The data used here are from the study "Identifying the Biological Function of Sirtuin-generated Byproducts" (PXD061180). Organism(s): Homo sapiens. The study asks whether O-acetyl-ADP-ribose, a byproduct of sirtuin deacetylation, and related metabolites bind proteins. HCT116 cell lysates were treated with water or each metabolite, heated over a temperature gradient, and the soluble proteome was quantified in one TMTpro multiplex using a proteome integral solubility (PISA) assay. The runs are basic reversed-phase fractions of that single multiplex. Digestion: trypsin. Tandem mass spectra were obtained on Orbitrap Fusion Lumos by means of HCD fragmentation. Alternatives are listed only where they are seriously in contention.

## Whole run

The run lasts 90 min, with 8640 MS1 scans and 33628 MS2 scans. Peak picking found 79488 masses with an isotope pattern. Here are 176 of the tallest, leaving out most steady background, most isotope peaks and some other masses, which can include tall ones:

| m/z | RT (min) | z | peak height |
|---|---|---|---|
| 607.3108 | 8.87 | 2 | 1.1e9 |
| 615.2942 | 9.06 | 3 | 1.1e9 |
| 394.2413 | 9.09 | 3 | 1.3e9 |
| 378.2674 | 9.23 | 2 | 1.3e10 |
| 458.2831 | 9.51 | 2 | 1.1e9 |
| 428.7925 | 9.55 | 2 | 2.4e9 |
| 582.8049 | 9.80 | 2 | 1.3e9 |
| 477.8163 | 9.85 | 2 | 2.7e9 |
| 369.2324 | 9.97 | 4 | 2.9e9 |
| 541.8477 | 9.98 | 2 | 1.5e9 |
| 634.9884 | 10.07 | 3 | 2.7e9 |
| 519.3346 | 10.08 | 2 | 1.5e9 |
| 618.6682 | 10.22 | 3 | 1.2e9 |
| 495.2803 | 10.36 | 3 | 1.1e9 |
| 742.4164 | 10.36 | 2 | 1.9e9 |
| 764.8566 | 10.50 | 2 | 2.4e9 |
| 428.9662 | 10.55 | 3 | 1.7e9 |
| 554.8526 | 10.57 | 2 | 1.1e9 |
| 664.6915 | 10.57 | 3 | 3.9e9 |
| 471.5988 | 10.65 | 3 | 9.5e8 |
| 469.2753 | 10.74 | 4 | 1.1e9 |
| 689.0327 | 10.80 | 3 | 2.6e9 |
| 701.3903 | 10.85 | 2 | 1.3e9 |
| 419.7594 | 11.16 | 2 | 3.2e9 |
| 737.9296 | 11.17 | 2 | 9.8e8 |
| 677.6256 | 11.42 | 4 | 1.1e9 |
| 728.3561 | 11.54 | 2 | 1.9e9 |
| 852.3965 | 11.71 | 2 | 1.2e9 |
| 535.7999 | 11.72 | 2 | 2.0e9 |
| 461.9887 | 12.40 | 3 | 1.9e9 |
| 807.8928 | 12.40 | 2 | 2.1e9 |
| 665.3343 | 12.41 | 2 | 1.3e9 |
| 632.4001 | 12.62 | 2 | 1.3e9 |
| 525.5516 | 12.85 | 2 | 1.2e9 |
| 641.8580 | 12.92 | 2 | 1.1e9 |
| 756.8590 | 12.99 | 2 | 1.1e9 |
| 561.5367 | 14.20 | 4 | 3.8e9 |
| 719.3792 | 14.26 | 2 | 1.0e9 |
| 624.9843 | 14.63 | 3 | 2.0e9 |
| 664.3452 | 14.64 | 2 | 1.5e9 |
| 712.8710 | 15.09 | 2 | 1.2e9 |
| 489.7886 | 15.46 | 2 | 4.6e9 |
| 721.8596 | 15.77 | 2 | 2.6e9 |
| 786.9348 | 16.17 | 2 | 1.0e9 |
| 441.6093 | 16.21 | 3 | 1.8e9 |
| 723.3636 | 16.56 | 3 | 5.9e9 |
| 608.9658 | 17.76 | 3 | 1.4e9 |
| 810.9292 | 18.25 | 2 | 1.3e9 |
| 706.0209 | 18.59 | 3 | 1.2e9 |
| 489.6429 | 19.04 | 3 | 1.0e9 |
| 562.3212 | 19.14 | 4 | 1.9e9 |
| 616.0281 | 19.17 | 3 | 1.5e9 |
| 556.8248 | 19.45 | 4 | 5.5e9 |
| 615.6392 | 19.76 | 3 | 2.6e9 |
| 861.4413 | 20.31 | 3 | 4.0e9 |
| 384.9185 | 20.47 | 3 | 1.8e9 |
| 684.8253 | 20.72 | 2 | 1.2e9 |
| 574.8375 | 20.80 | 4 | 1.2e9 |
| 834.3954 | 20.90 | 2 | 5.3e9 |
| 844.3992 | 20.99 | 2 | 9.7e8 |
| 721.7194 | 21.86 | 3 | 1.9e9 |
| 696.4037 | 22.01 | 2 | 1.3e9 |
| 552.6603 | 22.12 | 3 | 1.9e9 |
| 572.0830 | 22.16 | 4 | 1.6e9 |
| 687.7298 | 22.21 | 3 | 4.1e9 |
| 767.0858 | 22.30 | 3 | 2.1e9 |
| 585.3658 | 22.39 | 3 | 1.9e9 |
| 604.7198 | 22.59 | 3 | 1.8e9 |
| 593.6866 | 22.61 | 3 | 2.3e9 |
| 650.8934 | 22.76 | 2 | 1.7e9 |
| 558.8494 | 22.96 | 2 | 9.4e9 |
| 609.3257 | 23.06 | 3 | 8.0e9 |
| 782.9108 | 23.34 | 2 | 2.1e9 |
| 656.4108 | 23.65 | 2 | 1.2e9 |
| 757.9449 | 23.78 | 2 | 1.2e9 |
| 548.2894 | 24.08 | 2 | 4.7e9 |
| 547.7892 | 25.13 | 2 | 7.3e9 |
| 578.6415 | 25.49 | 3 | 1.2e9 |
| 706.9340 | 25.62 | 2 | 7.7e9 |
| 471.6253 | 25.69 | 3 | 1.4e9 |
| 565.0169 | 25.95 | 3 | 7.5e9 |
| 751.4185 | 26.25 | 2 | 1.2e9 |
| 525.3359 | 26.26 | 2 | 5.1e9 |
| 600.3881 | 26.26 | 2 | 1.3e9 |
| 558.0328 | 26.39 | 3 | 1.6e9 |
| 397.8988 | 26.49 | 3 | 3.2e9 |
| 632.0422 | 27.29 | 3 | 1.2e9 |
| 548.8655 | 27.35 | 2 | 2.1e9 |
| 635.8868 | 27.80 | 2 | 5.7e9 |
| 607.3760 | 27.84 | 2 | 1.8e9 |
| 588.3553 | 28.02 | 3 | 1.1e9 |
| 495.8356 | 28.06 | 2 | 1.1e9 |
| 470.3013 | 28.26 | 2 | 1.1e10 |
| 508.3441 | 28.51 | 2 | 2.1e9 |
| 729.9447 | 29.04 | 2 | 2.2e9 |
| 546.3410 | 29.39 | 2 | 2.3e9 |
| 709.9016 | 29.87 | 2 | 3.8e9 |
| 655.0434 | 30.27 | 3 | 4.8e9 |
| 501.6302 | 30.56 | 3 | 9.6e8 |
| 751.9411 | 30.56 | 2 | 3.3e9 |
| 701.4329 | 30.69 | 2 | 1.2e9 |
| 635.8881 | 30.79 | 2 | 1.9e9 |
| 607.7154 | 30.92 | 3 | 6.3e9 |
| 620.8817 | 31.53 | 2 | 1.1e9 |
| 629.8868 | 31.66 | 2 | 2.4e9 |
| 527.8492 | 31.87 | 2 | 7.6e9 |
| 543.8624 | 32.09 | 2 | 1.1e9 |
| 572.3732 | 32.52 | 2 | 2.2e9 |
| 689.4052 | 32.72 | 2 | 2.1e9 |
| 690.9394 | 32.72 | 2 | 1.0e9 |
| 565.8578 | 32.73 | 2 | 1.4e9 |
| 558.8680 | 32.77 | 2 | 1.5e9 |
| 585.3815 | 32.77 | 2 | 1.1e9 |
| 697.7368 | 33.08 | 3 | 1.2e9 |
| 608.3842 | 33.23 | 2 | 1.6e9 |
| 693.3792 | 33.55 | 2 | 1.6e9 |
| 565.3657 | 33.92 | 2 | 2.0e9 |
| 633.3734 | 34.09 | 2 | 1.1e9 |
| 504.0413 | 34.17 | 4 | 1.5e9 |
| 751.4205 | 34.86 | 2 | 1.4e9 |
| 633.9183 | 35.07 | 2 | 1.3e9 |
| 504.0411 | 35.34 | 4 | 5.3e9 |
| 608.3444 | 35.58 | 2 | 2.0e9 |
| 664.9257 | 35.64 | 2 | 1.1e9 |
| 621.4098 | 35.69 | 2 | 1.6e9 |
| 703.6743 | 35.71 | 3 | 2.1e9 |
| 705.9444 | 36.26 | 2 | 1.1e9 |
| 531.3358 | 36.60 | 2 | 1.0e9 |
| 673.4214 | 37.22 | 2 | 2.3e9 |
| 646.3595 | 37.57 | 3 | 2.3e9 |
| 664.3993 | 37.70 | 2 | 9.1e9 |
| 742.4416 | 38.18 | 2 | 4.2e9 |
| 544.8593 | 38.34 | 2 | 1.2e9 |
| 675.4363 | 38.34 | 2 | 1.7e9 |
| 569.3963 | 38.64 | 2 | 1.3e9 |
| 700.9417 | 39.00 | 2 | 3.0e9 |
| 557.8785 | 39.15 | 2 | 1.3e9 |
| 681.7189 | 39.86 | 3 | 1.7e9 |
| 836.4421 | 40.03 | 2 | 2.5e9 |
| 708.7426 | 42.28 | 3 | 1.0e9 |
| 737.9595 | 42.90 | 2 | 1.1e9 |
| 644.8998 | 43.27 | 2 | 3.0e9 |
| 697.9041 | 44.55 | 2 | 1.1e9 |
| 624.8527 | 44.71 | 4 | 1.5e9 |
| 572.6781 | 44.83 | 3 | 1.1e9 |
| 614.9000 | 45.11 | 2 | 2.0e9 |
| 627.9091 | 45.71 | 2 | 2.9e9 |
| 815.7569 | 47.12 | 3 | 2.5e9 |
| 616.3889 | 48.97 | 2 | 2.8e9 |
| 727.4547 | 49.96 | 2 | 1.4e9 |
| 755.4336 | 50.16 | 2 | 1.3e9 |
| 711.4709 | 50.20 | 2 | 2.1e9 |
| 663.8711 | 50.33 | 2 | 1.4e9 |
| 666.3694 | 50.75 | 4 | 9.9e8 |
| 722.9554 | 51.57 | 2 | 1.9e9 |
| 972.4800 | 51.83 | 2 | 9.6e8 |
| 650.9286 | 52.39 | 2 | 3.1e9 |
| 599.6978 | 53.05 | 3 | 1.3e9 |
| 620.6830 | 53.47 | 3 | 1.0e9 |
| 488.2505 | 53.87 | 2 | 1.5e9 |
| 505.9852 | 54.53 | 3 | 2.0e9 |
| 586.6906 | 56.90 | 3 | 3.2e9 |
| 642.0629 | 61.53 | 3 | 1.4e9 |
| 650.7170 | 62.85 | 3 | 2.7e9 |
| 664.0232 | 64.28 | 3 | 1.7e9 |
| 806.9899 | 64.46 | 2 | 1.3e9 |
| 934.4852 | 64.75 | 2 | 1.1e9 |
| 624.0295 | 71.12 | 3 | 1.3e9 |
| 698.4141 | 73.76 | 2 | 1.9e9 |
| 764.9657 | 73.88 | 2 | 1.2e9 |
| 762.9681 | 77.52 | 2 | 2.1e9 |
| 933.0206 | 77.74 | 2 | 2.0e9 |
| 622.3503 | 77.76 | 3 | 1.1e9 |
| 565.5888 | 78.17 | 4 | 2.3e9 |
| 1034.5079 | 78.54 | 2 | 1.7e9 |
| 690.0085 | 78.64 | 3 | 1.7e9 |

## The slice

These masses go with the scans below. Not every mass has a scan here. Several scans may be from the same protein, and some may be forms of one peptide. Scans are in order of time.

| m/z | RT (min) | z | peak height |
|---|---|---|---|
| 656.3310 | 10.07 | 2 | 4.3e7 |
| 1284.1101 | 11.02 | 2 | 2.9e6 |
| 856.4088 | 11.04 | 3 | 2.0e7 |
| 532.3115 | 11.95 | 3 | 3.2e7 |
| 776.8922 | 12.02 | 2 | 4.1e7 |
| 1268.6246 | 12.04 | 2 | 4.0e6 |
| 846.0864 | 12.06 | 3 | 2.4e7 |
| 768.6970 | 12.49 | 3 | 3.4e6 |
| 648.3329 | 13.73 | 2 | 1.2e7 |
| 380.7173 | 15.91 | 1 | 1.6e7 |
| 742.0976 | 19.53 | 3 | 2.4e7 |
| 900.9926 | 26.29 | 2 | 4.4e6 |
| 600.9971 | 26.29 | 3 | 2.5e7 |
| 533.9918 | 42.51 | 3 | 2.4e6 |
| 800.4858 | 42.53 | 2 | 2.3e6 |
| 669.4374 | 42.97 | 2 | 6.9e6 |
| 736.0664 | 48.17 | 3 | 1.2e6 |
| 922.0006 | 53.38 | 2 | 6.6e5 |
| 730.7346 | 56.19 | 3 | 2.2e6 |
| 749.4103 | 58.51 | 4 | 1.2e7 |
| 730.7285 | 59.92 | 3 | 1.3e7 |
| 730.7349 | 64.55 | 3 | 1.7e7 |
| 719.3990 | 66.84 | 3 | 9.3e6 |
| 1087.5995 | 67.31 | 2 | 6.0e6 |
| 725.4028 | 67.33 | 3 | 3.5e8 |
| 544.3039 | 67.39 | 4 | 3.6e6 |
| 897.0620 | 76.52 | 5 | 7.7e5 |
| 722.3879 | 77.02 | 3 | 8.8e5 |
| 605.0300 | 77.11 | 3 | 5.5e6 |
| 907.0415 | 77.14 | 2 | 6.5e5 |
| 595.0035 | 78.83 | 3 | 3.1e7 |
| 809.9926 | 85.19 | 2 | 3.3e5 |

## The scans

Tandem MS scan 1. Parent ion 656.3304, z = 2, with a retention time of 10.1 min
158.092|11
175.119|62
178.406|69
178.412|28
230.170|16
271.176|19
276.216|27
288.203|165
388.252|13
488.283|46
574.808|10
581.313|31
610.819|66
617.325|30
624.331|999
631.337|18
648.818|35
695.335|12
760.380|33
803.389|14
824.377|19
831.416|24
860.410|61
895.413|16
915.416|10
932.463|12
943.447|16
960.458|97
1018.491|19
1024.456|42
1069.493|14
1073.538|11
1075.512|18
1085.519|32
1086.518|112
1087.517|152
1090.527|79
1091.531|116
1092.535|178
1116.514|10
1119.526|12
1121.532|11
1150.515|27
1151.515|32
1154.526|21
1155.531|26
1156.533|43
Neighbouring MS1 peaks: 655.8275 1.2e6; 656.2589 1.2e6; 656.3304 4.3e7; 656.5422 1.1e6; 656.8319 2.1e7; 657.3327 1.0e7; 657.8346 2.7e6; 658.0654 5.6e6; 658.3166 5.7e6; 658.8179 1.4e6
Best match: [TMTpro]-M[Oxidation]GGEEAEIR 0.99
Fragment annotation:
- y1, 175.12
- y2, 288.20
- y4, 488.28
- y5, 617.33
- y7, 803.39
- y8, 860.41
- b4, 695.34
- b5, 824.38
- b6, 895.41
- b7, 1024.46
- y1-17, 158.09
- y2-17, 271.18
- b4-64, 631.34
- b5-64, 760.38
- b6-64, 831.42
- b7-64, 960.46
- b8-64, 1073.54
- b8-18, 1119.53
- p-64^2+, 624.33

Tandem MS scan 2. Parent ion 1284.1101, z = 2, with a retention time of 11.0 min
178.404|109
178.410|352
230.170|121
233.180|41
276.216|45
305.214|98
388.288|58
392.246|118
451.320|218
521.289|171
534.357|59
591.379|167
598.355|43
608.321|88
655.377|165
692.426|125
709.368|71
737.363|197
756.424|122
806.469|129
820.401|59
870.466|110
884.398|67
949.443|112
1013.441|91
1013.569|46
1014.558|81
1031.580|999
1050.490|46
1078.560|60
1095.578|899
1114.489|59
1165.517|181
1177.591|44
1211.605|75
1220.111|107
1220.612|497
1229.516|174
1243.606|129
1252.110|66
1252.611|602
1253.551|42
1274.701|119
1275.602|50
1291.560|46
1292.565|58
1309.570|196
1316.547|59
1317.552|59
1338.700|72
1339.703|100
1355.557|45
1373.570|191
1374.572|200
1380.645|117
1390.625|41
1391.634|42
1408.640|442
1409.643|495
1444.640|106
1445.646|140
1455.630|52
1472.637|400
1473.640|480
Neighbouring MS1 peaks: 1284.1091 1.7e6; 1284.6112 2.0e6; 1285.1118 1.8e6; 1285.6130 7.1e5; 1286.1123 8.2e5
Best match: [TMTpro]-SESEM[Oxidation]ETDSGVPQNTGM[Oxidation]K[TMTpro] 0.99
Fragment annotation:
- y1, 451.32
- y2, 598.36
- y3, 655.38
- y4, 756.42
- y5, 870.47
- y7, 1095.58
- y10, 1338.70
- b1, 392.25
- b2, 521.29
- b3, 608.32
- b4, 737.36
- b5, 884.40
- b6, 1013.44
- b7, 1114.49
- b8, 1229.52
- b9, 1316.55
- b10, 1373.57
- b11, 1472.64
- y2-64, 534.36
- y3-64, 591.38
- y4-64, 692.43
- y5-64, 806.47
- y7-64, 1031.58
- y7-17, 1078.56
- y10-64, 1274.70
- b5-64, 820.40
- b6-64, 949.44
- b7-64, 1050.49
- b8-64, 1165.52
- b10-64, 1309.57
- b10-18, 1355.56
- b11-64, 1408.64
- a4, 709.37
- a11, 1444.64
- p-64^2+, 1252.11
- p-17^2+, 1275.60
- tag ion, 305.21
- b9 iso1, 1317.55
- y10 iso1, 1339.70
- b10 iso1, 1374.57
- b11-64 iso1, 1409.64
- a11 iso1, 1445.65
- b11 iso1, 1473.64

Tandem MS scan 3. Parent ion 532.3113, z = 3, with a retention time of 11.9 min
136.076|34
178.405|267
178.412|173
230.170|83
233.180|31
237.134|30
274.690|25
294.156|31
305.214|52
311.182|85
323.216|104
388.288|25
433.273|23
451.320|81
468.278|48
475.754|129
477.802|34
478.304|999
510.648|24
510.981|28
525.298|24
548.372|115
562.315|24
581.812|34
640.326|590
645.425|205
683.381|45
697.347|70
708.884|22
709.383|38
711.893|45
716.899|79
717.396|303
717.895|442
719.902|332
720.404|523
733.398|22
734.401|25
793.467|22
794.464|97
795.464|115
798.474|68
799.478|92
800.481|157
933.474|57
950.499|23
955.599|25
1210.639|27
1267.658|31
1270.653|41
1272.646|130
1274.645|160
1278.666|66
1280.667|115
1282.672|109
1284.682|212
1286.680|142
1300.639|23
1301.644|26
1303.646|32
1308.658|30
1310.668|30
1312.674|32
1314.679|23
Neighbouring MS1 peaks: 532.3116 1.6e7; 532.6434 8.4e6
Best match: [TMTpro]-YGDGPRPPK[TMTpro] 0.99
Fragment annotation:
- y1, 451.32
- y2, 548.37
- y2^2+, 274.69
- y3, 645.43
- y3^2+, 323.22
- y6, 955.60
- y6^2+, 478.30
- b1, 468.28
- b2, 525.30
- b3, 640.33
- b4, 697.35
- b6, 950.50
- b6^2+, 475.75
- b6-17, 933.47
- internal GPR, 311.18
- Imm-Y, 136.08
- tag ion, 305.21

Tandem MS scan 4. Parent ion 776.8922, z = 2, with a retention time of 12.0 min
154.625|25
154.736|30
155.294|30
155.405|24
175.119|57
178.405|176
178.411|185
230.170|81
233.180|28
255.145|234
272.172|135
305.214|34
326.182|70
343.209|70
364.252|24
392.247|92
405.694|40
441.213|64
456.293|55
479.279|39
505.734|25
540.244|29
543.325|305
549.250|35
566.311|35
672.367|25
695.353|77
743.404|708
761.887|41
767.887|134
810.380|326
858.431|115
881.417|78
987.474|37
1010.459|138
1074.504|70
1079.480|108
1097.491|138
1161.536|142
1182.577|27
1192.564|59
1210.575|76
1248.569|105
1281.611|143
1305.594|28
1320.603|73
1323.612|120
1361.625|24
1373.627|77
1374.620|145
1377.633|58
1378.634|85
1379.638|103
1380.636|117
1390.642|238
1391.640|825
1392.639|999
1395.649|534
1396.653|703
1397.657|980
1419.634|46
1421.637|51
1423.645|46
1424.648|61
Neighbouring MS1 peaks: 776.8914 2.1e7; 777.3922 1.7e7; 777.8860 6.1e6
Best match: [TMTpro]-SSSEDAESLAPR 0.99
Fragment annotation:
- y1, 175.12
- y2, 272.17
- y3, 343.21
- y4, 456.29
- y5, 543.33
- y6, 672.37
- y7, 743.40
- y8, 858.43
- y9, 987.47
- y10, 1074.50
- y11, 1161.54
- b1, 392.25
- b2, 479.28
- b3, 566.31
- b4, 695.35
- b5, 810.38
- b6, 881.42
- b7, 1010.46
- b8, 1097.49
- b9, 1210.58
- b10, 1281.61
- y2-17, 255.15
- y3-17, 326.18
- b8-18, 1079.48
- b9-18, 1192.56
- a1, 364.25
- a9, 1182.58
- p-18^2+, 767.89
- tag ion, 305.21

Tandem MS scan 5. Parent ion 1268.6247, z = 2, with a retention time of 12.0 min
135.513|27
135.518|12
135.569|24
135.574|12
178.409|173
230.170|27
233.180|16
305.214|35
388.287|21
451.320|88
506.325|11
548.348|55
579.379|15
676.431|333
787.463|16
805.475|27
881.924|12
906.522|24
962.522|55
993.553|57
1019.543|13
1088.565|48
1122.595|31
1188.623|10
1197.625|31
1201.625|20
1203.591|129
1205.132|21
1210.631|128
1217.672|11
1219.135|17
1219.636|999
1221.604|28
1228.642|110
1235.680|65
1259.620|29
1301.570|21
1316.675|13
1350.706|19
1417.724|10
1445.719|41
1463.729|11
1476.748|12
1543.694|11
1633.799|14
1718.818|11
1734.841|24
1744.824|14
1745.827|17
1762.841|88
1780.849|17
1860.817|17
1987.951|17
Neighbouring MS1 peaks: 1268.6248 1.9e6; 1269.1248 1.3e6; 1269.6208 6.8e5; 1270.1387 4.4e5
Best match: [TMTpro]-SRPTSEGS[Phospho]DIESTEPQK[TMTpro] 0.99
Fragment annotation:
- y1, 451.32
- y2, 579.38
- y3, 676.43
- y4, 805.48
- y5, 906.52
- y6, 993.55
- y7, 1122.60
- y8, 1235.68
- y9, 1350.71
- b2, 548.35
- b6, 962.52
- b7, 1019.54
- b9, 1301.57
- b11, 1543.69
- b14, 1860.82
- y4-18, 787.46
- y8-18, 1217.67
- y11-98, 1476.75
- b8-98, 1088.57
- b9-98, 1203.59
- b10-98, 1316.68
- b11-98, 1445.72
- b13-98, 1633.80
- b14-98, 1762.84
- b14-98^2+, 881.92
- b16-98, 1987.95
- p-98^2+, 1219.64
- p-18^2+, 1259.62
- tag ion, 305.21

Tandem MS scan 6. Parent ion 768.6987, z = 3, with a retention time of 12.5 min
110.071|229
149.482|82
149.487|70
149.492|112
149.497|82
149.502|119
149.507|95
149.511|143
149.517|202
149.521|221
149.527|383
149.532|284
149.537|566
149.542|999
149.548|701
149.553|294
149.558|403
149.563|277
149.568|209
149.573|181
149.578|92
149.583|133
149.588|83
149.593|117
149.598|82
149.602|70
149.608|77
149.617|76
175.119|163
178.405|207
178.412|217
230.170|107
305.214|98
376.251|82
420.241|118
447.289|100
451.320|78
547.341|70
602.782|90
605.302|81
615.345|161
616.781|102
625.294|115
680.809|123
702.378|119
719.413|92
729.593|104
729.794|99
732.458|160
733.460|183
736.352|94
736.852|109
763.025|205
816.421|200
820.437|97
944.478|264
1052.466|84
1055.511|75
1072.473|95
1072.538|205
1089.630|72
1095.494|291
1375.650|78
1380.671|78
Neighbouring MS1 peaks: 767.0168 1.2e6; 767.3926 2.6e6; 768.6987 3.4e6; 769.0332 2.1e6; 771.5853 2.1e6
Best match: [TMTpro]-LEASDC[Carbamidomethyl]DHQQNSPTLER 0.99
Fragment annotation:
- y1, 175.12
- y5, 615.35
- y6, 702.38
- y7, 816.42
- y8, 944.48
- y9, 1072.54
- y10^2+, 605.30
- b2, 547.34
- b5, 820.44
- b7, 1095.49
- b8^2+, 616.78
- b9^2+, 680.81
- y9-17, 1055.51
- p-17^3+, 763.03
- Imm-H, 110.07
- tag ion, 305.21

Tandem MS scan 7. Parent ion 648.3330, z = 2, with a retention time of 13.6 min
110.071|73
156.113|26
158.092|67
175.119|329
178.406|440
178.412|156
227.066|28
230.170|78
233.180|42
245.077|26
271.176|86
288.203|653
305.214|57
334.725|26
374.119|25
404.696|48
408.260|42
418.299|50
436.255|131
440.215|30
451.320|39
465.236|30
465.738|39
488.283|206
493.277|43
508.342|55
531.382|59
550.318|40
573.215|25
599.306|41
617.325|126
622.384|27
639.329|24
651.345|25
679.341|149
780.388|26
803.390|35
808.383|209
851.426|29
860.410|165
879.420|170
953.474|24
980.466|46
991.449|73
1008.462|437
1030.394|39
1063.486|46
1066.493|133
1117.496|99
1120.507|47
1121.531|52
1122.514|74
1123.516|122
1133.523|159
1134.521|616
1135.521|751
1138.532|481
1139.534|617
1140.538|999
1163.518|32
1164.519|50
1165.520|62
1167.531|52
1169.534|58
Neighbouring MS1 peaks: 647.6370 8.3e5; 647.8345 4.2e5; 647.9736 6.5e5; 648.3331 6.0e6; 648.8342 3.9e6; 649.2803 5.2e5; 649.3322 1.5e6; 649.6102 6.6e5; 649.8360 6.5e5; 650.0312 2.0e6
Compared with scan 1, this peptide measures about 15.99 Da lighter. The peaks in common include scan 1's y1, y2, y4, y5, y7 and y8. Moved by the same mass: scan 1's b4 to 679.34, b5 to 808.38, b6 to 879.42, b7 to 1008.46.
Best match: [TMTpro]-MGGEEAEIR 0.99
Fragment annotation:
- y1, 175.12
- y2, 288.20
- y4, 488.28
- y5, 617.33
- y7, 803.39
- y8, 860.41
- b1, 436.26
- b2, 493.28
- b4, 679.34
- b5, 808.38
- b6, 879.42
- b7, 1008.46
- y1-17, 158.09
- y2-17, 271.18
- a1, 408.26
- a4, 651.35
- a5, 780.39
- a6, 851.43
- a7, 980.47
- p-18^2+, 639.33
- tag ion, 305.21

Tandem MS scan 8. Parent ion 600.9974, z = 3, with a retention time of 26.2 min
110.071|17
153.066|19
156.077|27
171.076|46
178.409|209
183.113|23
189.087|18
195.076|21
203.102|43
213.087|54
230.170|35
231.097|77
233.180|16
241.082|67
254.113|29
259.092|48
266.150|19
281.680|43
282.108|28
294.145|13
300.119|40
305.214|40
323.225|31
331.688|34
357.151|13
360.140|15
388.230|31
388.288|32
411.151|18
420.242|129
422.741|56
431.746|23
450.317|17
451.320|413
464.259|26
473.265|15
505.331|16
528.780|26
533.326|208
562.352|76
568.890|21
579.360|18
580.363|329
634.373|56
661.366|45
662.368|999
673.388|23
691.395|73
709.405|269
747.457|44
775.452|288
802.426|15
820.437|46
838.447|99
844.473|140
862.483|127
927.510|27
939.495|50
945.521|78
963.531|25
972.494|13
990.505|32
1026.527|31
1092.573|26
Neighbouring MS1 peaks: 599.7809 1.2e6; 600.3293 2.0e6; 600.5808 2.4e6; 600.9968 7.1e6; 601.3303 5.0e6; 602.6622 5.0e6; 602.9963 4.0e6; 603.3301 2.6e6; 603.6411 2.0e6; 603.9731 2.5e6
Best match: [TMTpro]-DIEISTEEEK[TMTpro] 0.99
Fragment annotation:
- y1, 451.32
- y2, 580.36
- y3, 709.41
- y4, 838.45
- y5, 939.50
- y6, 1026.53
- b1, 420.24
- b2, 533.33
- b3, 662.37
- b4, 775.45
- b5, 862.48
- b6, 963.53
- b7, 1092.57
- y2-18, 562.35
- y2-18^2+, 281.68
- y3-18, 691.40
- y4-18, 820.44
- b5-18, 844.47
- b6-18, 945.52
- a2, 505.33
- a3, 634.37
- a4, 747.46
- internal ST-18, 171.08
- internal ST, 189.09
- internal TE-28, 203.10
- internal TE-18, 213.09
- internal TE, 231.10
- internal EE-18, 241.08
- internal EE, 259.09
- internal TEE, 360.14
- tag ion, 305.21

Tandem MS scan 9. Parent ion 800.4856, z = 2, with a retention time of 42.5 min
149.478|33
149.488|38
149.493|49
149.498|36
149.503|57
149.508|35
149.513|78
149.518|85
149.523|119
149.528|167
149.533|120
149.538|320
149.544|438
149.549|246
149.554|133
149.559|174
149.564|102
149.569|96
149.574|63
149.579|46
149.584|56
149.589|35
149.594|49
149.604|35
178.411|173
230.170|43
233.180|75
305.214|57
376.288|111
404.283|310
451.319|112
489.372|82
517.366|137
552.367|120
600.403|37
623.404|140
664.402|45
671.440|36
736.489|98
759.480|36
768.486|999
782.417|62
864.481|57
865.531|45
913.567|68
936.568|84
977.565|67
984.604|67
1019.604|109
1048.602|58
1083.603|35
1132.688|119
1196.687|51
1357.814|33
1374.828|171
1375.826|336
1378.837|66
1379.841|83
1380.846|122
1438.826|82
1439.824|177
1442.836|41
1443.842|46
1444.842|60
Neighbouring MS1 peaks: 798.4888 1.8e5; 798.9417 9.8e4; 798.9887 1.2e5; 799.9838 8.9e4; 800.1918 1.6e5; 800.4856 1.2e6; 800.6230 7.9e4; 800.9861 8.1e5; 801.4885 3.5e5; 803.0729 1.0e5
Best match: [TMTpro]-VIM[Oxidation]AELATK[TMTpro] 0.99
Fragment annotation:
- y1, 451.32
- y2, 552.37
- y3, 623.40
- y4, 736.49
- y5, 865.53
- y6, 936.57
- y7, 1083.60
- y8, 1196.69
- b1, 404.28
- b2, 517.37
- b3, 664.40
- b5, 864.48
- b6, 977.57
- b7, 1048.60
- y7-64, 1019.60
- y8-64, 1132.69
- b3-64, 600.40
- b4-64, 671.44
- b6-64, 913.57
- b7-64, 984.60
- a1, 376.29
- a2, 489.37
- p-64^2+, 768.49
- tag ion, 305.21

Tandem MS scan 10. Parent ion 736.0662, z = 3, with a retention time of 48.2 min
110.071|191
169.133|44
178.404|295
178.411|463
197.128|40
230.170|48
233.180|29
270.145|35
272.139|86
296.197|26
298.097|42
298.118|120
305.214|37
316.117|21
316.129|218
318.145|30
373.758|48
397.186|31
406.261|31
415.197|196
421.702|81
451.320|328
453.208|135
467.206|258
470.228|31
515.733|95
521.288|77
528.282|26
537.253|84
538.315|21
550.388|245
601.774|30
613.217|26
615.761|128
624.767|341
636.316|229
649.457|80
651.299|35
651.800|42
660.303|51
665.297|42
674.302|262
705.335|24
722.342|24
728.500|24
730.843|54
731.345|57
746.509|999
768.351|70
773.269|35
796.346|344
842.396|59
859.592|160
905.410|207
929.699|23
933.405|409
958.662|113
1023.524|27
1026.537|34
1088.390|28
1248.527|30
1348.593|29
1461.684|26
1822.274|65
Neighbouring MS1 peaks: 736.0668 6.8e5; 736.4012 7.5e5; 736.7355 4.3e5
Best match: [TMTpro]-TDDC[Carbamidomethyl]HPW[Dioxidation]VLPVVK[TMTpro] 0.90
Fragment annotation:
- y1, 451.32
- y2, 550.39
- y3, 649.46
- y4, 746.51
- y4^2+, 373.76
- y5, 859.59
- y6, 958.66
- b1, 406.26
- b2, 521.29
- b3, 636.32
- b4, 796.35
- b5, 933.41
- b5^2+, 467.21
- b6^2+, 515.73
- b7, 1248.53
- b7^2+, 624.77
- b8^2+, 674.30
- b9^2+, 730.84
- y4-18, 728.50
- b7-18^2+, 615.76
- b8-18^2+, 665.30
- a4, 768.35
- a5, 905.41
- internal PV-28, 169.13
- internal PV, 197.13
- internal PVV, 296.20
- internal C[Carbamidomethyl]H, 298.10
- internal PW[Dioxidation], 316.13
- internal W[Dioxidation]V, 318.15
- internal PW[Dioxidation]V, 415.20
- internal PW[Dioxidation]VL, 528.28
- internal C[Carbamidomethyl]HPW[Dioxidation], 613.22
- Imm-H, 110.07
- tag ion, 305.21
- b9^2+ iso1, 731.35

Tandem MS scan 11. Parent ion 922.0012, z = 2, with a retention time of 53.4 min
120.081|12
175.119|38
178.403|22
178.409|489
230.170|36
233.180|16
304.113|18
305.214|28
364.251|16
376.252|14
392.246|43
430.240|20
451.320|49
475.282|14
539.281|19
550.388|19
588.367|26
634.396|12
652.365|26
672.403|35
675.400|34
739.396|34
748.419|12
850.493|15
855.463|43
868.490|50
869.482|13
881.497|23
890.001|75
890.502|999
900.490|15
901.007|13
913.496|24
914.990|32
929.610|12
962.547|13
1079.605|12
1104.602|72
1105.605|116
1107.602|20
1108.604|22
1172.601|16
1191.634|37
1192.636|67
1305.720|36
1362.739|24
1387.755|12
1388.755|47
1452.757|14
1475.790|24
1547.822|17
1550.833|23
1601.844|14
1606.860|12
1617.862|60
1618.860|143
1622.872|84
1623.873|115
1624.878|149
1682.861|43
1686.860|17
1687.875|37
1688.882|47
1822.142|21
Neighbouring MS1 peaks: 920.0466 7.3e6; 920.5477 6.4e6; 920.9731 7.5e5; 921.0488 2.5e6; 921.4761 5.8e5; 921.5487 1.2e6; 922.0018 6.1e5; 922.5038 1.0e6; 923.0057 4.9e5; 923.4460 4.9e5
Best match: [TMTpro]-SM[Oxidation]LSPSFTPTSVIR 0.75
Fragment annotation:
- y1, 175.12
- y6, 672.40
- y10, 1104.60
- y11, 1191.63
- b1, 392.25
- b2, 539.28
- b3, 652.37
- b4, 739.40
- y13-64, 1387.76
- b2-64, 475.28
- b3-64, 588.37
- b4-64, 675.40
- b8-64, 1107.60
- a1, 364.25
- p-64^2+, 890.00
- Imm-F, 120.08
- tag ion, 305.21
- b8-64 iso1, 1108.60

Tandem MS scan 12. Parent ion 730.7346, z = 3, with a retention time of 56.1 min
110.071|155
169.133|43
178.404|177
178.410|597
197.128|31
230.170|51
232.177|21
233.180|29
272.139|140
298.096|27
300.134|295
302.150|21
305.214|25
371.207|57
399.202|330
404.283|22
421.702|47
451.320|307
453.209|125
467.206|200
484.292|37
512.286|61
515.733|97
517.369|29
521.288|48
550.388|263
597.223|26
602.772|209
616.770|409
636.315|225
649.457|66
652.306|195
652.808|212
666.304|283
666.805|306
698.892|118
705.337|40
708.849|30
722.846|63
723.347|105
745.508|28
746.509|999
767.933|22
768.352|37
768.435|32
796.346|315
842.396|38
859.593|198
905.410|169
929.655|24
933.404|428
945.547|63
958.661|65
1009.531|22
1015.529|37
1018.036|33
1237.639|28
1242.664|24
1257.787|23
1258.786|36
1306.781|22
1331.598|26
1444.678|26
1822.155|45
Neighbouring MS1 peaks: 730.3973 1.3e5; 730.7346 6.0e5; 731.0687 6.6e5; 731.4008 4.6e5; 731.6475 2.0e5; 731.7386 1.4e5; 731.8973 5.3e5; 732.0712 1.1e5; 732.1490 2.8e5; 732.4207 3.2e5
Relative to scan 10, the neutral mass is about 15.99 Da lighter. The peaks in common include that scan's b5^2+, b6^2+, y1, y2, y3, y4, y5 and y6. Shifted by that mass, divided by the ion's charge: scan 10's b7^2+ to 616.77, b8^2+ to 666.30, b9^2+ to 722.85.
Best match: [TMTpro]-TDDC[Carbamidomethyl]HPW[Oxidation]VLPVVK[TMTpro] 0.90
Fragment annotation:
- y1, 451.32
- y2, 550.39
- y3, 649.46
- y4, 746.51
- y5, 859.59
- y6, 958.66
- y8, 1257.79
- b2, 521.29
- b3, 636.32
- b4, 796.35
- b5, 933.40
- b5^2+, 467.21
- b6^2+, 515.73
- b7^2+, 616.77
- b8, 1331.60
- b8^2+, 666.30
- b9, 1444.68
- b9^2+, 722.85
- a4, 768.35
- a5, 905.41
- internal PV-28, 169.13
- internal PV, 197.13
- internal PW[Oxidation]-28, 272.14
- internal C[Carbamidomethyl]H, 298.10
- internal PW[Oxidation], 300.13
- internal W[Oxidation]V, 302.15
- internal PW[Oxidation]V, 399.20
- internal PW[Oxidation]VL, 512.29
- internal C[Carbamidomethyl]HPW[Oxidation], 597.22
- Imm-H, 110.07
- tag ion, 305.21
- b8^2+ iso1, 666.81
- b9^2+ iso1, 723.35

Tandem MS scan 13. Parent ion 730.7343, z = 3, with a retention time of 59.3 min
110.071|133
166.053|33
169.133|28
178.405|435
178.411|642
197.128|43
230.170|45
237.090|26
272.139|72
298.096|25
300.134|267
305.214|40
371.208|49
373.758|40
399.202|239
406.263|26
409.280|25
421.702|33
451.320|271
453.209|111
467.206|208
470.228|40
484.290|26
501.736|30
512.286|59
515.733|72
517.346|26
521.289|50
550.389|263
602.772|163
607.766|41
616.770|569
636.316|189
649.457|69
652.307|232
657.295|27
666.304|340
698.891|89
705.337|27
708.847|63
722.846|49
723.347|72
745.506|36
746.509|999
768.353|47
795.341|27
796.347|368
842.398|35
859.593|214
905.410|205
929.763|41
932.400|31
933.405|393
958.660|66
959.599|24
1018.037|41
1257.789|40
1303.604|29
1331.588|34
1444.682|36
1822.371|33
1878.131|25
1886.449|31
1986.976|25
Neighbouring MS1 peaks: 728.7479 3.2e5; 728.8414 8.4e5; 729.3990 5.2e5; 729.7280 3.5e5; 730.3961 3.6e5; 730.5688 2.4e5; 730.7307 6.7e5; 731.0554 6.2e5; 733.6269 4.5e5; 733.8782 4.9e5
Same precursor as scan 12, but 3 min later. Recurring here: that scan's b9^2+, y1, y2, y3, y4, y5, y6 and y8.
Best match: [TMTpro]-TDDC[Carbamidomethyl]HPW[Oxidation]VLPVVK[TMTpro] 0.90
Fragment annotation:
- y1, 451.32
- y2, 550.39
- y3, 649.46
- y4, 746.51
- y4^2+, 373.76
- y5, 859.59
- y6, 958.66
- y8, 1257.79
- b1, 406.26
- b2, 521.29
- b3, 636.32
- b4, 796.35
- b5, 933.41
- b5^2+, 467.21
- b6^2+, 515.73
- b7^2+, 616.77
- b8^2+, 666.30
- b9, 1444.68
- b9^2+, 722.85
- b7-18^2+, 607.77
- b8-18^2+, 657.30
- a4, 768.35
- a5, 905.41
- internal PV-28, 169.13
- internal PV, 197.13
- internal PW[Oxidation]-28, 272.14
- internal C[Carbamidomethyl]H, 298.10
- internal PW[Oxidation], 300.13
- internal PW[Oxidation]V, 399.20
- internal VLPV, 409.28
- internal PW[Oxidation]VL, 512.29
- Imm-H, 110.07
- tag ion, 305.21
- b9^2+ iso1, 723.35

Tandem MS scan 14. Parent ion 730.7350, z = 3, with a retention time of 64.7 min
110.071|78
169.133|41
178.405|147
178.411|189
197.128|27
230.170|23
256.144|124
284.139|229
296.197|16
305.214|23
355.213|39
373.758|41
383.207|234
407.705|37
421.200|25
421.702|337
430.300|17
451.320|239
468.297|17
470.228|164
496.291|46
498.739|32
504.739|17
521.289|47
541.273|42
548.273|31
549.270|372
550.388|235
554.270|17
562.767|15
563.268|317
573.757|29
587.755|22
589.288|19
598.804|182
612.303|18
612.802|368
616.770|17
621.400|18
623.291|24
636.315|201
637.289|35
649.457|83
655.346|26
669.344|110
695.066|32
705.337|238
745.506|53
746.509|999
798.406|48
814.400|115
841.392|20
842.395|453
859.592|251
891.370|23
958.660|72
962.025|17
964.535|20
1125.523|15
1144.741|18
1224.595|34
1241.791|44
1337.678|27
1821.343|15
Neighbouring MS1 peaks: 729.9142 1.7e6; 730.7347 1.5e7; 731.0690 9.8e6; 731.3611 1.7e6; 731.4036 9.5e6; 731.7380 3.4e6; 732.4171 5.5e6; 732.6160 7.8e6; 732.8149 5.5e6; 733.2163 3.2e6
The same precursor as scan 12, but 9 min later. A modification may sit on another residue here, which would move the fragments between the two sites. Shared peaks include that scan's b3, b7^2+, y1, y2, y3, y4, y5 and y6.
Best match: [TMTpro]-TDDC[Carbamidomethyl]H[Oxidation]PWVLPVVK[TMTpro] 0.90
Fragment annotation:
- y1, 451.32
- y2, 550.39
- y3, 649.46
- y4, 746.51
- y4^2+, 373.76
- y5, 859.59
- y5^2+, 430.30
- y6, 958.66
- y7, 1144.74
- y8, 1241.79
- y8^2+, 621.40
- b2, 521.29
- b3, 636.32
- b7^2+, 616.77
- internal PVV, 296.20
- internal PWV, 383.21
- internal PWVL, 496.29
- Imm-H, 110.07
- tag ion, 305.21

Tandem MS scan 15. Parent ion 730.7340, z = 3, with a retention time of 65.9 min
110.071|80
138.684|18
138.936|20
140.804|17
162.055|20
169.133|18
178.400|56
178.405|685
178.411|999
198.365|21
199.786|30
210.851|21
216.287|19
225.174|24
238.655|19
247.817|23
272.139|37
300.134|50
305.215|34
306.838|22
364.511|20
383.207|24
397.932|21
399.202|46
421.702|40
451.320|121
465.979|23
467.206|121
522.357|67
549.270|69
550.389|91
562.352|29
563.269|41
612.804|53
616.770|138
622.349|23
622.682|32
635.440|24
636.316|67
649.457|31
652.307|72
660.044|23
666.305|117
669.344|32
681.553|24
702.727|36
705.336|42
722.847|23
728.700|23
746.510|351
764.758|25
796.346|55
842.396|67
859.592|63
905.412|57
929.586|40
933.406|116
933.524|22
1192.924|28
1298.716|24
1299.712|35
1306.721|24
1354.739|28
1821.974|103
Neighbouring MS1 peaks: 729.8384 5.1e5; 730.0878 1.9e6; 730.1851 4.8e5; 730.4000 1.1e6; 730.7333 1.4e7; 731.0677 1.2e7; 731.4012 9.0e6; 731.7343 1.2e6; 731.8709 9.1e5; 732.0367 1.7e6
The same precursor as scan 13, but 7 min later. Shared peaks include that scan's b7^2+, b8^2+, b9^2+, y1, y2, y3, y4 and y5.
Best match: [TMTpro]-TDDC[Carbamidomethyl]HPW[Oxidation]VLPVVK[TMTpro] 0.65 or [TMTpro]-TDDC[Carbamidomethyl]HP[Oxidation]WVLPVVK[TMTpro] 0.10
The fragments leave the site open.
Fragment annotation for the first candidate:
- y1, 451.32
- y2, 550.39
- y3, 649.46
- y4, 746.51
- y5, 859.59
- b3, 636.32
- b4, 796.35
- b5, 933.41
- b5^2+, 467.21
- b7^2+, 616.77
- b8^2+, 666.31
- b9^2+, 722.85
- a5, 905.41
- internal PW[Oxidation]V, 399.20
- Imm-H, 110.07
- tag ion, 305.22

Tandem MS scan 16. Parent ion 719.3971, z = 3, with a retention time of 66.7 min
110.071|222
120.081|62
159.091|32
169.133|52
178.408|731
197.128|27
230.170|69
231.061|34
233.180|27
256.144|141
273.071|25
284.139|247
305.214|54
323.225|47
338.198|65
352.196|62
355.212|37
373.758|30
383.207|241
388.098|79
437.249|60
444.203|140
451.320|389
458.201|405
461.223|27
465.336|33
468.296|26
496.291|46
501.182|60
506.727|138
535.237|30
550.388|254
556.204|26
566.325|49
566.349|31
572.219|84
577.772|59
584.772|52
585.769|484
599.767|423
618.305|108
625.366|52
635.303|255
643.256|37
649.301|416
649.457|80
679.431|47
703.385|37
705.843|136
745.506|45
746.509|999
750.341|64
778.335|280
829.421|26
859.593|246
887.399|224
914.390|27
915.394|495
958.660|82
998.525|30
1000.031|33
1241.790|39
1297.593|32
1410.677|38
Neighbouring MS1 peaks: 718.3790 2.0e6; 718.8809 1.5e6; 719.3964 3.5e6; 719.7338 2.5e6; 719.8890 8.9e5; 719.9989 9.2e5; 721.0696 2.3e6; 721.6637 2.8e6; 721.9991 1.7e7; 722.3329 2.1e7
Best match: [TMTpro]-T[Dehydrated]DDC[Carbamidomethyl]HPWVLPVVK[TMTpro] 0.30 or [TMTpro]-TD[Dehydrated]DC[Carbamidomethyl]HPWVLPVVK[TMTpro] 0.30 or [TMTpro]-TDD[Dehydrated]C[Carbamidomethyl]HPWVLPVVK[TMTpro] 0.30
The fragments leave the site open.
Fragment annotation for the first candidate:
- y1, 451.32
- y2, 550.39
- y3, 649.46
- y4, 746.51
- y4^2+, 373.76
- y5, 859.59
- y6, 958.66
- y8, 1241.79
- b3, 618.31
- b4, 778.34
- b5, 915.39
- b5^2+, 458.20
- b6^2+, 506.73
- b7^2+, 599.77
- b8, 1297.59
- b8^2+, 649.30
- b9, 1410.68
- b9^2+, 705.84
- a4, 750.34
- a5, 887.40
- internal PV-28, 169.13
- internal PV, 197.13
- internal DD, 231.06
- internal PW-28, 256.14
- internal PW, 284.14
- internal PWV, 383.21
- internal PWVL, 496.29
- Imm-H, 110.07
- Imm-W, 159.09
- tag ion, 305.21

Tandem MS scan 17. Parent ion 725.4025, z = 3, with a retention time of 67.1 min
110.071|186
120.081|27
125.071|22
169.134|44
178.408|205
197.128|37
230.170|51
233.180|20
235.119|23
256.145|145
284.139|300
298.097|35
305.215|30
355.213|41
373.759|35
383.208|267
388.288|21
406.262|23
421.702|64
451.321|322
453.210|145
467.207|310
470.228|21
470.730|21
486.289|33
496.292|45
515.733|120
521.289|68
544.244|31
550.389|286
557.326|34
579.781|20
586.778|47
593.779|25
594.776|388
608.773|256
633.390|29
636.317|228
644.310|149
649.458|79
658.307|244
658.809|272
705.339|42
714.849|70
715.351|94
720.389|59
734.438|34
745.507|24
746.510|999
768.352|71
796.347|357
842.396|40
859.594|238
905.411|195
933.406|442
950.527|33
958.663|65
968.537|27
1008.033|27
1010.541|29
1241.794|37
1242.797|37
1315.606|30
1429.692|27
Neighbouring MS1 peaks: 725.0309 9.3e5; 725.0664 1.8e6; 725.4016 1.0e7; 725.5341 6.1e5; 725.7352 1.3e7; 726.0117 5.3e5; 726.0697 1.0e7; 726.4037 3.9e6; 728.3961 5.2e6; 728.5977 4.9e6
Compared with scan 13, the neutral mass is about 16.00 Da lighter. The peaks in common include scan 13's b6^2+, y1, y2, y3, y4, y4^2+, y5 and y6. Moved by the same mass, divided by the ion's charge: that scan's b7^2+ to 608.77, b8^2+ to 658.31, b9^2+ to 714.85, y8 to 1241.79.
Best match: [TMTpro]-TDDC[Carbamidomethyl]HPWVLPVVK[TMTpro] 0.99
Fragment annotation:
- y1, 451.32
- y2, 550.39
- y3, 649.46
- y4, 746.51
- y4^2+, 373.76
- y5, 859.59
- y6, 958.66
- y8, 1241.79
- b1, 406.26
- b2, 521.29
- b3, 636.32
- b4, 796.35
- b5, 933.41
- b5^2+, 467.21
- b6^2+, 515.73
- b7^2+, 608.77
- b8, 1315.61
- b8^2+, 658.31
- b9^2+, 714.85
- a4, 768.35
- a5, 905.41
- internal PV-28, 169.13
- internal PV, 197.13
- internal HP, 235.12
- internal PW-28, 256.15
- internal PW, 284.14
- internal C[Carbamidomethyl]H, 298.10
- internal PWV, 383.21
- internal PWVL, 496.29
- Imm-H, 110.07
- tag ion, 305.22
- b8^2+ iso1, 658.81
- b9^2+ iso1, 715.35
- y8 iso1, 1242.80

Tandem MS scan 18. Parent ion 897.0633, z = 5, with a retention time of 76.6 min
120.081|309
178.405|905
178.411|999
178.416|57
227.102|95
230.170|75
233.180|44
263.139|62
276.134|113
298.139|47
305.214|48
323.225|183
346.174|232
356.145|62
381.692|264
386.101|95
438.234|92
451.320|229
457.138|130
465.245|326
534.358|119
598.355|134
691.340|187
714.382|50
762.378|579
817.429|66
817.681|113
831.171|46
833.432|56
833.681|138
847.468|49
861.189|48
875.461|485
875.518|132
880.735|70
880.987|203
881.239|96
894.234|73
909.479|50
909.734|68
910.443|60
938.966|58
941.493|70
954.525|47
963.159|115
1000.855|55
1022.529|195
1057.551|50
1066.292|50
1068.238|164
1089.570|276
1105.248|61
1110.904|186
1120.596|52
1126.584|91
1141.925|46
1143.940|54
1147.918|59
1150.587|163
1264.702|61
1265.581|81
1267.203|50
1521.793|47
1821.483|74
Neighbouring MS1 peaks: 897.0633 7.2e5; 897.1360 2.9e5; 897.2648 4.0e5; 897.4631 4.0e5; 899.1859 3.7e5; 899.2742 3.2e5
Best match: unidentified

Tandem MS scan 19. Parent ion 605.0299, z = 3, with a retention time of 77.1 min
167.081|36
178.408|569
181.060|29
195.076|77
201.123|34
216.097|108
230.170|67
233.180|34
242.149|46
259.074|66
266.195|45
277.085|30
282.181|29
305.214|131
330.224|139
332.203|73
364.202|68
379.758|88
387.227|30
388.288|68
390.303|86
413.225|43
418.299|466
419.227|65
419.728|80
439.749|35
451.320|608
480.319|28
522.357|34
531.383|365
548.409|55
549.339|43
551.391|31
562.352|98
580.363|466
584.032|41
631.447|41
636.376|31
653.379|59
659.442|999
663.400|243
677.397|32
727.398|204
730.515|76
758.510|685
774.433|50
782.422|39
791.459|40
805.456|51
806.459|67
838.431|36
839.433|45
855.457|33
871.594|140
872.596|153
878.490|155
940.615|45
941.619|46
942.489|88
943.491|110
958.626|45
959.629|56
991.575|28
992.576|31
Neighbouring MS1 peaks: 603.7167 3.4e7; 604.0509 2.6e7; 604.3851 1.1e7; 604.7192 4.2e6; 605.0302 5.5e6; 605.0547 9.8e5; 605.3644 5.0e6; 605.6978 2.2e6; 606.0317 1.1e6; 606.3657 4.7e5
Best match: [TMTpro]-ILQVLSQM[Oxidation]EK[TMTpro] 0.99
Fragment annotation:
- y1, 451.32
- y2, 580.36
- y3, 727.40
- y3^2+, 364.20
- y4, 855.46
- y5, 942.49
- b1, 418.30
- b2, 531.38
- b3, 659.44
- b4, 758.51
- b5, 871.59
- b6, 958.63
- y2-18, 562.35
- y3-64, 663.40
- y3-64^2+, 332.20
- y4-64, 791.46
- y4-17, 838.43
- y4-18^2+, 419.23
- y5-64, 878.49
- y6-64, 991.58
- b6-18, 940.62
- a1, 390.30
- a3, 631.45
- a4, 730.52
- internal LS, 201.12
- internal SQ, 216.10
- internal LQ, 242.15
- internal M[Oxidation]E-18, 259.07
- internal M[Oxidation]E, 277.09
- tag ion, 305.21
- b5 iso1, 872.60
- b6-18 iso1, 941.62
- y6-64 iso1, 992.58

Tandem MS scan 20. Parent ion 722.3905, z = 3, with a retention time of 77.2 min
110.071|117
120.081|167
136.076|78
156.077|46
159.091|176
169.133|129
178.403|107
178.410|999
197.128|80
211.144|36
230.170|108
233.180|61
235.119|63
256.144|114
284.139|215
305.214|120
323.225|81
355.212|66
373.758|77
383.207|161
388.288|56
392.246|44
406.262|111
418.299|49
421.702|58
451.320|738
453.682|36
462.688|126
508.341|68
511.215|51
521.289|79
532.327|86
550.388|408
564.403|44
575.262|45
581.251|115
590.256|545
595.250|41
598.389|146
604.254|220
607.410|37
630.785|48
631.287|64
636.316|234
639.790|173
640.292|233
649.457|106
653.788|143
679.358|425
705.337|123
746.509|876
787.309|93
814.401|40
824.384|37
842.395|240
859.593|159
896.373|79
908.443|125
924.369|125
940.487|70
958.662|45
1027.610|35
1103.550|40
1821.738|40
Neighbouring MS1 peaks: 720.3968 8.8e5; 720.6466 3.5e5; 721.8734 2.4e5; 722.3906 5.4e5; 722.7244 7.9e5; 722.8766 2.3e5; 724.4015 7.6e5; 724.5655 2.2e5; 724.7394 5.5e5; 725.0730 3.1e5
Compared with scan 17, the neutral mass is about 9.04 Da lighter. Shared peaks include that scan's b3, y1, y2, y3, y4, y4^2+, y5 and y6. Moved by the same mass, divided by the ion's charge: that scan's b4 to 787.31, b5 to 924.37, b5^2+ to 462.69, b6^2+ to 511.22, b7^2+ to 604.25.
Best match: [TMTpro]-TDDC[Trioxidation]HPWVLPVVK[TMTpro] 0.90
Fragment annotation:
- y1, 451.32
- y2, 550.39
- y3, 649.46
- y4, 746.51
- y4^2+, 373.76
- y5, 859.59
- y6, 958.66
- b1, 406.26
- b2, 521.29
- b3, 636.32
- b4, 787.31
- b5, 924.37
- b5^2+, 462.69
- b6^2+, 511.22
- b7^2+, 604.25
- b8^2+, 653.79
- b5-18^2+, 453.68
- b7-18^2+, 595.25
- a5, 896.37
- internal PV-28, 169.13
- internal PV, 197.13
- internal LP, 211.14
- internal HP, 235.12
- internal PW-28, 256.14
- internal PW, 284.14
- internal PWV, 383.21
- Imm-H, 110.07
- Imm-W, 159.09
- tag ion, 305.21

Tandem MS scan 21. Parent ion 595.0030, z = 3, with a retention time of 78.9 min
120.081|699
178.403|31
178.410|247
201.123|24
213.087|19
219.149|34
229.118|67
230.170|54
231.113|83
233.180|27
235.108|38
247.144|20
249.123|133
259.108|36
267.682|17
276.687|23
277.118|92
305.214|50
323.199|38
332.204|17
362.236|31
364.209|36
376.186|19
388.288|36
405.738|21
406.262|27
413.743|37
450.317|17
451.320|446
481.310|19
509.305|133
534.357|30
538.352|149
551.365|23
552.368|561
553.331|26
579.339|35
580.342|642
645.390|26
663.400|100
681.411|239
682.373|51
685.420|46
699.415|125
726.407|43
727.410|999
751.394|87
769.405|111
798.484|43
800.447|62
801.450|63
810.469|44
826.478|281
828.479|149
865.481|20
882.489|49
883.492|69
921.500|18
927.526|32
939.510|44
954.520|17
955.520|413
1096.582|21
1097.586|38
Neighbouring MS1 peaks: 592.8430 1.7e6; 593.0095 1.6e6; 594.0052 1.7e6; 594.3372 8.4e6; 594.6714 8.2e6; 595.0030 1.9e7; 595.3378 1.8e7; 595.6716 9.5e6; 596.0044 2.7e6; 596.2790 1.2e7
Best match: [TMTpro]-GFAFVEFETK[TMTpro] 0.99
Fragment annotation:
- y1, 451.32
- y2, 552.37
- y2^2+, 276.69
- y3, 681.41
- y4, 828.48
- b1, 362.24
- b2, 509.31
- b3, 580.34
- b4, 727.41
- b5, 826.48
- b6, 955.52
- y2-18, 534.36
- y2-18^2+, 267.68
- y3-18, 663.40
- y3-18^2+, 332.20
- y4-18, 810.47
- y4-18^2+, 405.74
- y5-18, 939.51
- a2, 481.31
- a4, 699.42
- a5, 798.48
- a6, 927.53
- internal VE-28, 201.12
- internal FV-28, 219.15
- internal VE, 229.12
- internal FV, 247.14
- internal EF-28, 249.12
- internal EF-18, 259.11
- internal EF, 277.12
- internal FVE, 376.19
- Imm-F, 120.08
- tag ion, 305.21
Another precursor seems to contribute: [TMTpro]-TFESLVDFSK[TMTpro] (3+, m/z 594.34): y2 538.35, b2 553.33, b3 682.37, y3 685.42, b4 769.41, y4 800.45, b5 882.49, b7 1096.58

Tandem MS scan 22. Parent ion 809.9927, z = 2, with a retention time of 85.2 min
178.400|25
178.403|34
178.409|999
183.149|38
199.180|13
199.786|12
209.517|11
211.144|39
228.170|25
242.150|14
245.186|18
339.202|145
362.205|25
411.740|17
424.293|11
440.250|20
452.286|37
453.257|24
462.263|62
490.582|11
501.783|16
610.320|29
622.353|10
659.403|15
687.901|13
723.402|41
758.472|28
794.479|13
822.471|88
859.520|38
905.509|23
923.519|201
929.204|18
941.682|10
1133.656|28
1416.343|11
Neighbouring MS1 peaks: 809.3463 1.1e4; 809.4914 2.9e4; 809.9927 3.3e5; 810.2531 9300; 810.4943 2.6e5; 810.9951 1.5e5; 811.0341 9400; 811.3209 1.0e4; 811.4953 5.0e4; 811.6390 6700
Best match: [TMTpro]-GM[Oxidation]TLVTPLQLLL 0.99
Fragment annotation:
- y2, 245.19
- b3, 610.32
- b4, 723.40
- b5, 822.47
- b6, 923.52
- b8, 1133.66
- b4-64, 659.40
- b5-64, 758.47
- b6-64, 859.52
- b6-18, 905.51
- a5, 794.48

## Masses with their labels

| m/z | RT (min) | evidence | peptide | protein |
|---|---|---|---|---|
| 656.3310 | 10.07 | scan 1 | [TMTpro]-M[Oxidation]GGEEAEIR | DHX9 |
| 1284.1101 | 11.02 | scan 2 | [TMTpro]-SESEM[Oxidation]ETDSGVPQNTGM[Oxidation]K[TMTpro] | LARP7 |
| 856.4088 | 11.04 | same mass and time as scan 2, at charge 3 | [TMTpro]-SESEM[Oxidation]ETDSGVPQNTGM[Oxidation]K[TMTpro] | LARP7 |
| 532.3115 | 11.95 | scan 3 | [TMTpro]-YGDGPRPPK[TMTpro] | DHX9 |
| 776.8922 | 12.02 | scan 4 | [TMTpro]-SSSEDAESLAPR | LARP7 |
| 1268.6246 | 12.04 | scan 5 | [TMTpro]-SRPTSEGS[Phospho]DIESTEPQK[TMTpro] | LARP7 |
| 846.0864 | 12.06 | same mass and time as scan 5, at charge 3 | [TMTpro]-SRPTSEGS[Phospho]DIESTEPQK[TMTpro] | LARP7 |
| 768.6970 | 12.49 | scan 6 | [TMTpro]-LEASDC[Carbamidomethyl]DHQQNSPTLER | NMNAT1 |
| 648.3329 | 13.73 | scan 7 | [TMTpro]-MGGEEAEIR | DHX9 |
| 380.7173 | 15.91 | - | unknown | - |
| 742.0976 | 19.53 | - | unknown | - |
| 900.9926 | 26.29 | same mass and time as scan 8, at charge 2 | [TMTpro]-DIEISTEEEK[TMTpro] | LARP7 |
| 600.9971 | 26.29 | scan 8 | [TMTpro]-DIEISTEEEK[TMTpro] | LARP7 |
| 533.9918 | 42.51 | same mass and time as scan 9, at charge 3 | [TMTpro]-VIM[Oxidation]AELATK[TMTpro] | NMNAT1 |
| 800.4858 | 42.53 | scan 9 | [TMTpro]-VIM[Oxidation]AELATK[TMTpro] | NMNAT1 |
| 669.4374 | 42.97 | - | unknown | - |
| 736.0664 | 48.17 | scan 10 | [TMTpro]-TDDC[Carbamidomethyl]HPW[Dioxidation]VLPVVK[TMTpro] | GOT1 |
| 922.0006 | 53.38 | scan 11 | [TMTpro]-SM[Oxidation]LSPSFTPTSVIR (uncertain) | EIF4ENIF1, if the peptide is right |
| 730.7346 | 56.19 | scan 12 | [TMTpro]-TDDC[Carbamidomethyl]HPW[Oxidation]VLPVVK[TMTpro] | GOT1 |
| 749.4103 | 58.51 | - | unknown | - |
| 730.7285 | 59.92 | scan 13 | [TMTpro]-TDDC[Carbamidomethyl]HPW[Oxidation]VLPVVK[TMTpro] | GOT1 |
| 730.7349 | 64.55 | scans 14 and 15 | [TMTpro]-TDDC[Carbamidomethyl]H[Oxidation]PWVLPVVK[TMTpro] | GOT1 |
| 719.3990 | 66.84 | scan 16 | [TMTpro]-T[Dehydrated]DDC[Carbamidomethyl]HPWVLPVVK[TMTpro] (site uncertain) | GOT1 |
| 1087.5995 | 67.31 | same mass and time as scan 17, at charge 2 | [TMTpro]-TDDC[Carbamidomethyl]HPWVLPVVK[TMTpro] | GOT1 |
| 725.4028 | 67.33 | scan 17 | [TMTpro]-TDDC[Carbamidomethyl]HPWVLPVVK[TMTpro] | GOT1 |
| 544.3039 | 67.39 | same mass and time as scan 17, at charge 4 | [TMTpro]-TDDC[Carbamidomethyl]HPWVLPVVK[TMTpro] | GOT1 |
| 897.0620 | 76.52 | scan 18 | unknown | - |
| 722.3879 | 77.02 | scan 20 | [TMTpro]-TDDC[Trioxidation]HPWVLPVVK[TMTpro] | GOT1 |
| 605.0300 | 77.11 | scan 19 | [TMTpro]-ILQVLSQM[Oxidation]EK[TMTpro] | GOT1 |
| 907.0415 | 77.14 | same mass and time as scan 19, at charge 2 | [TMTpro]-ILQVLSQM[Oxidation]EK[TMTpro] | GOT1 |
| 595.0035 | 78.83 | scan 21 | [TMTpro]-GFAFVEFETK[TMTpro] | LARP7 |
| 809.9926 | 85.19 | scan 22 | [TMTpro]-GM[Oxidation]TLVTPLQLLL | DHX9 |

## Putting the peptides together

- Scans 1, 3, 7 and 22: 3 peptides of ATP-dependent RNA helicase A (DHX9, Q08211). These scans cover residues 930-938, 1058-1069 and 1155-1163 of its 1270 residues.
- Scans 2, 4, 5, 8 and 21: 5 peptides of La-related protein 7 (LARP7, Q4G0J3). These scans cover residues 167-176, 254-270, 298-309, 333-342 and 411-428 of its 582 residues.
- Scans 6 and 9: 2 peptides of Nicotinamide/nicotinic acid mononucleotide adenylyltransferase 1 (NMNAT1, Q9HAN9). These scans cover residues 67-75 and 106-122 of its 279 residues.
- Scans 10, 12, 13, 14, 16, 17, 19 and 20: 2 peptides of Aspartate aminotransferase, cytoplasmic (GOT1, P17174). These scans cover residues 43-55 and 281-290 of its 413 residues. Scan 15 may belong here too.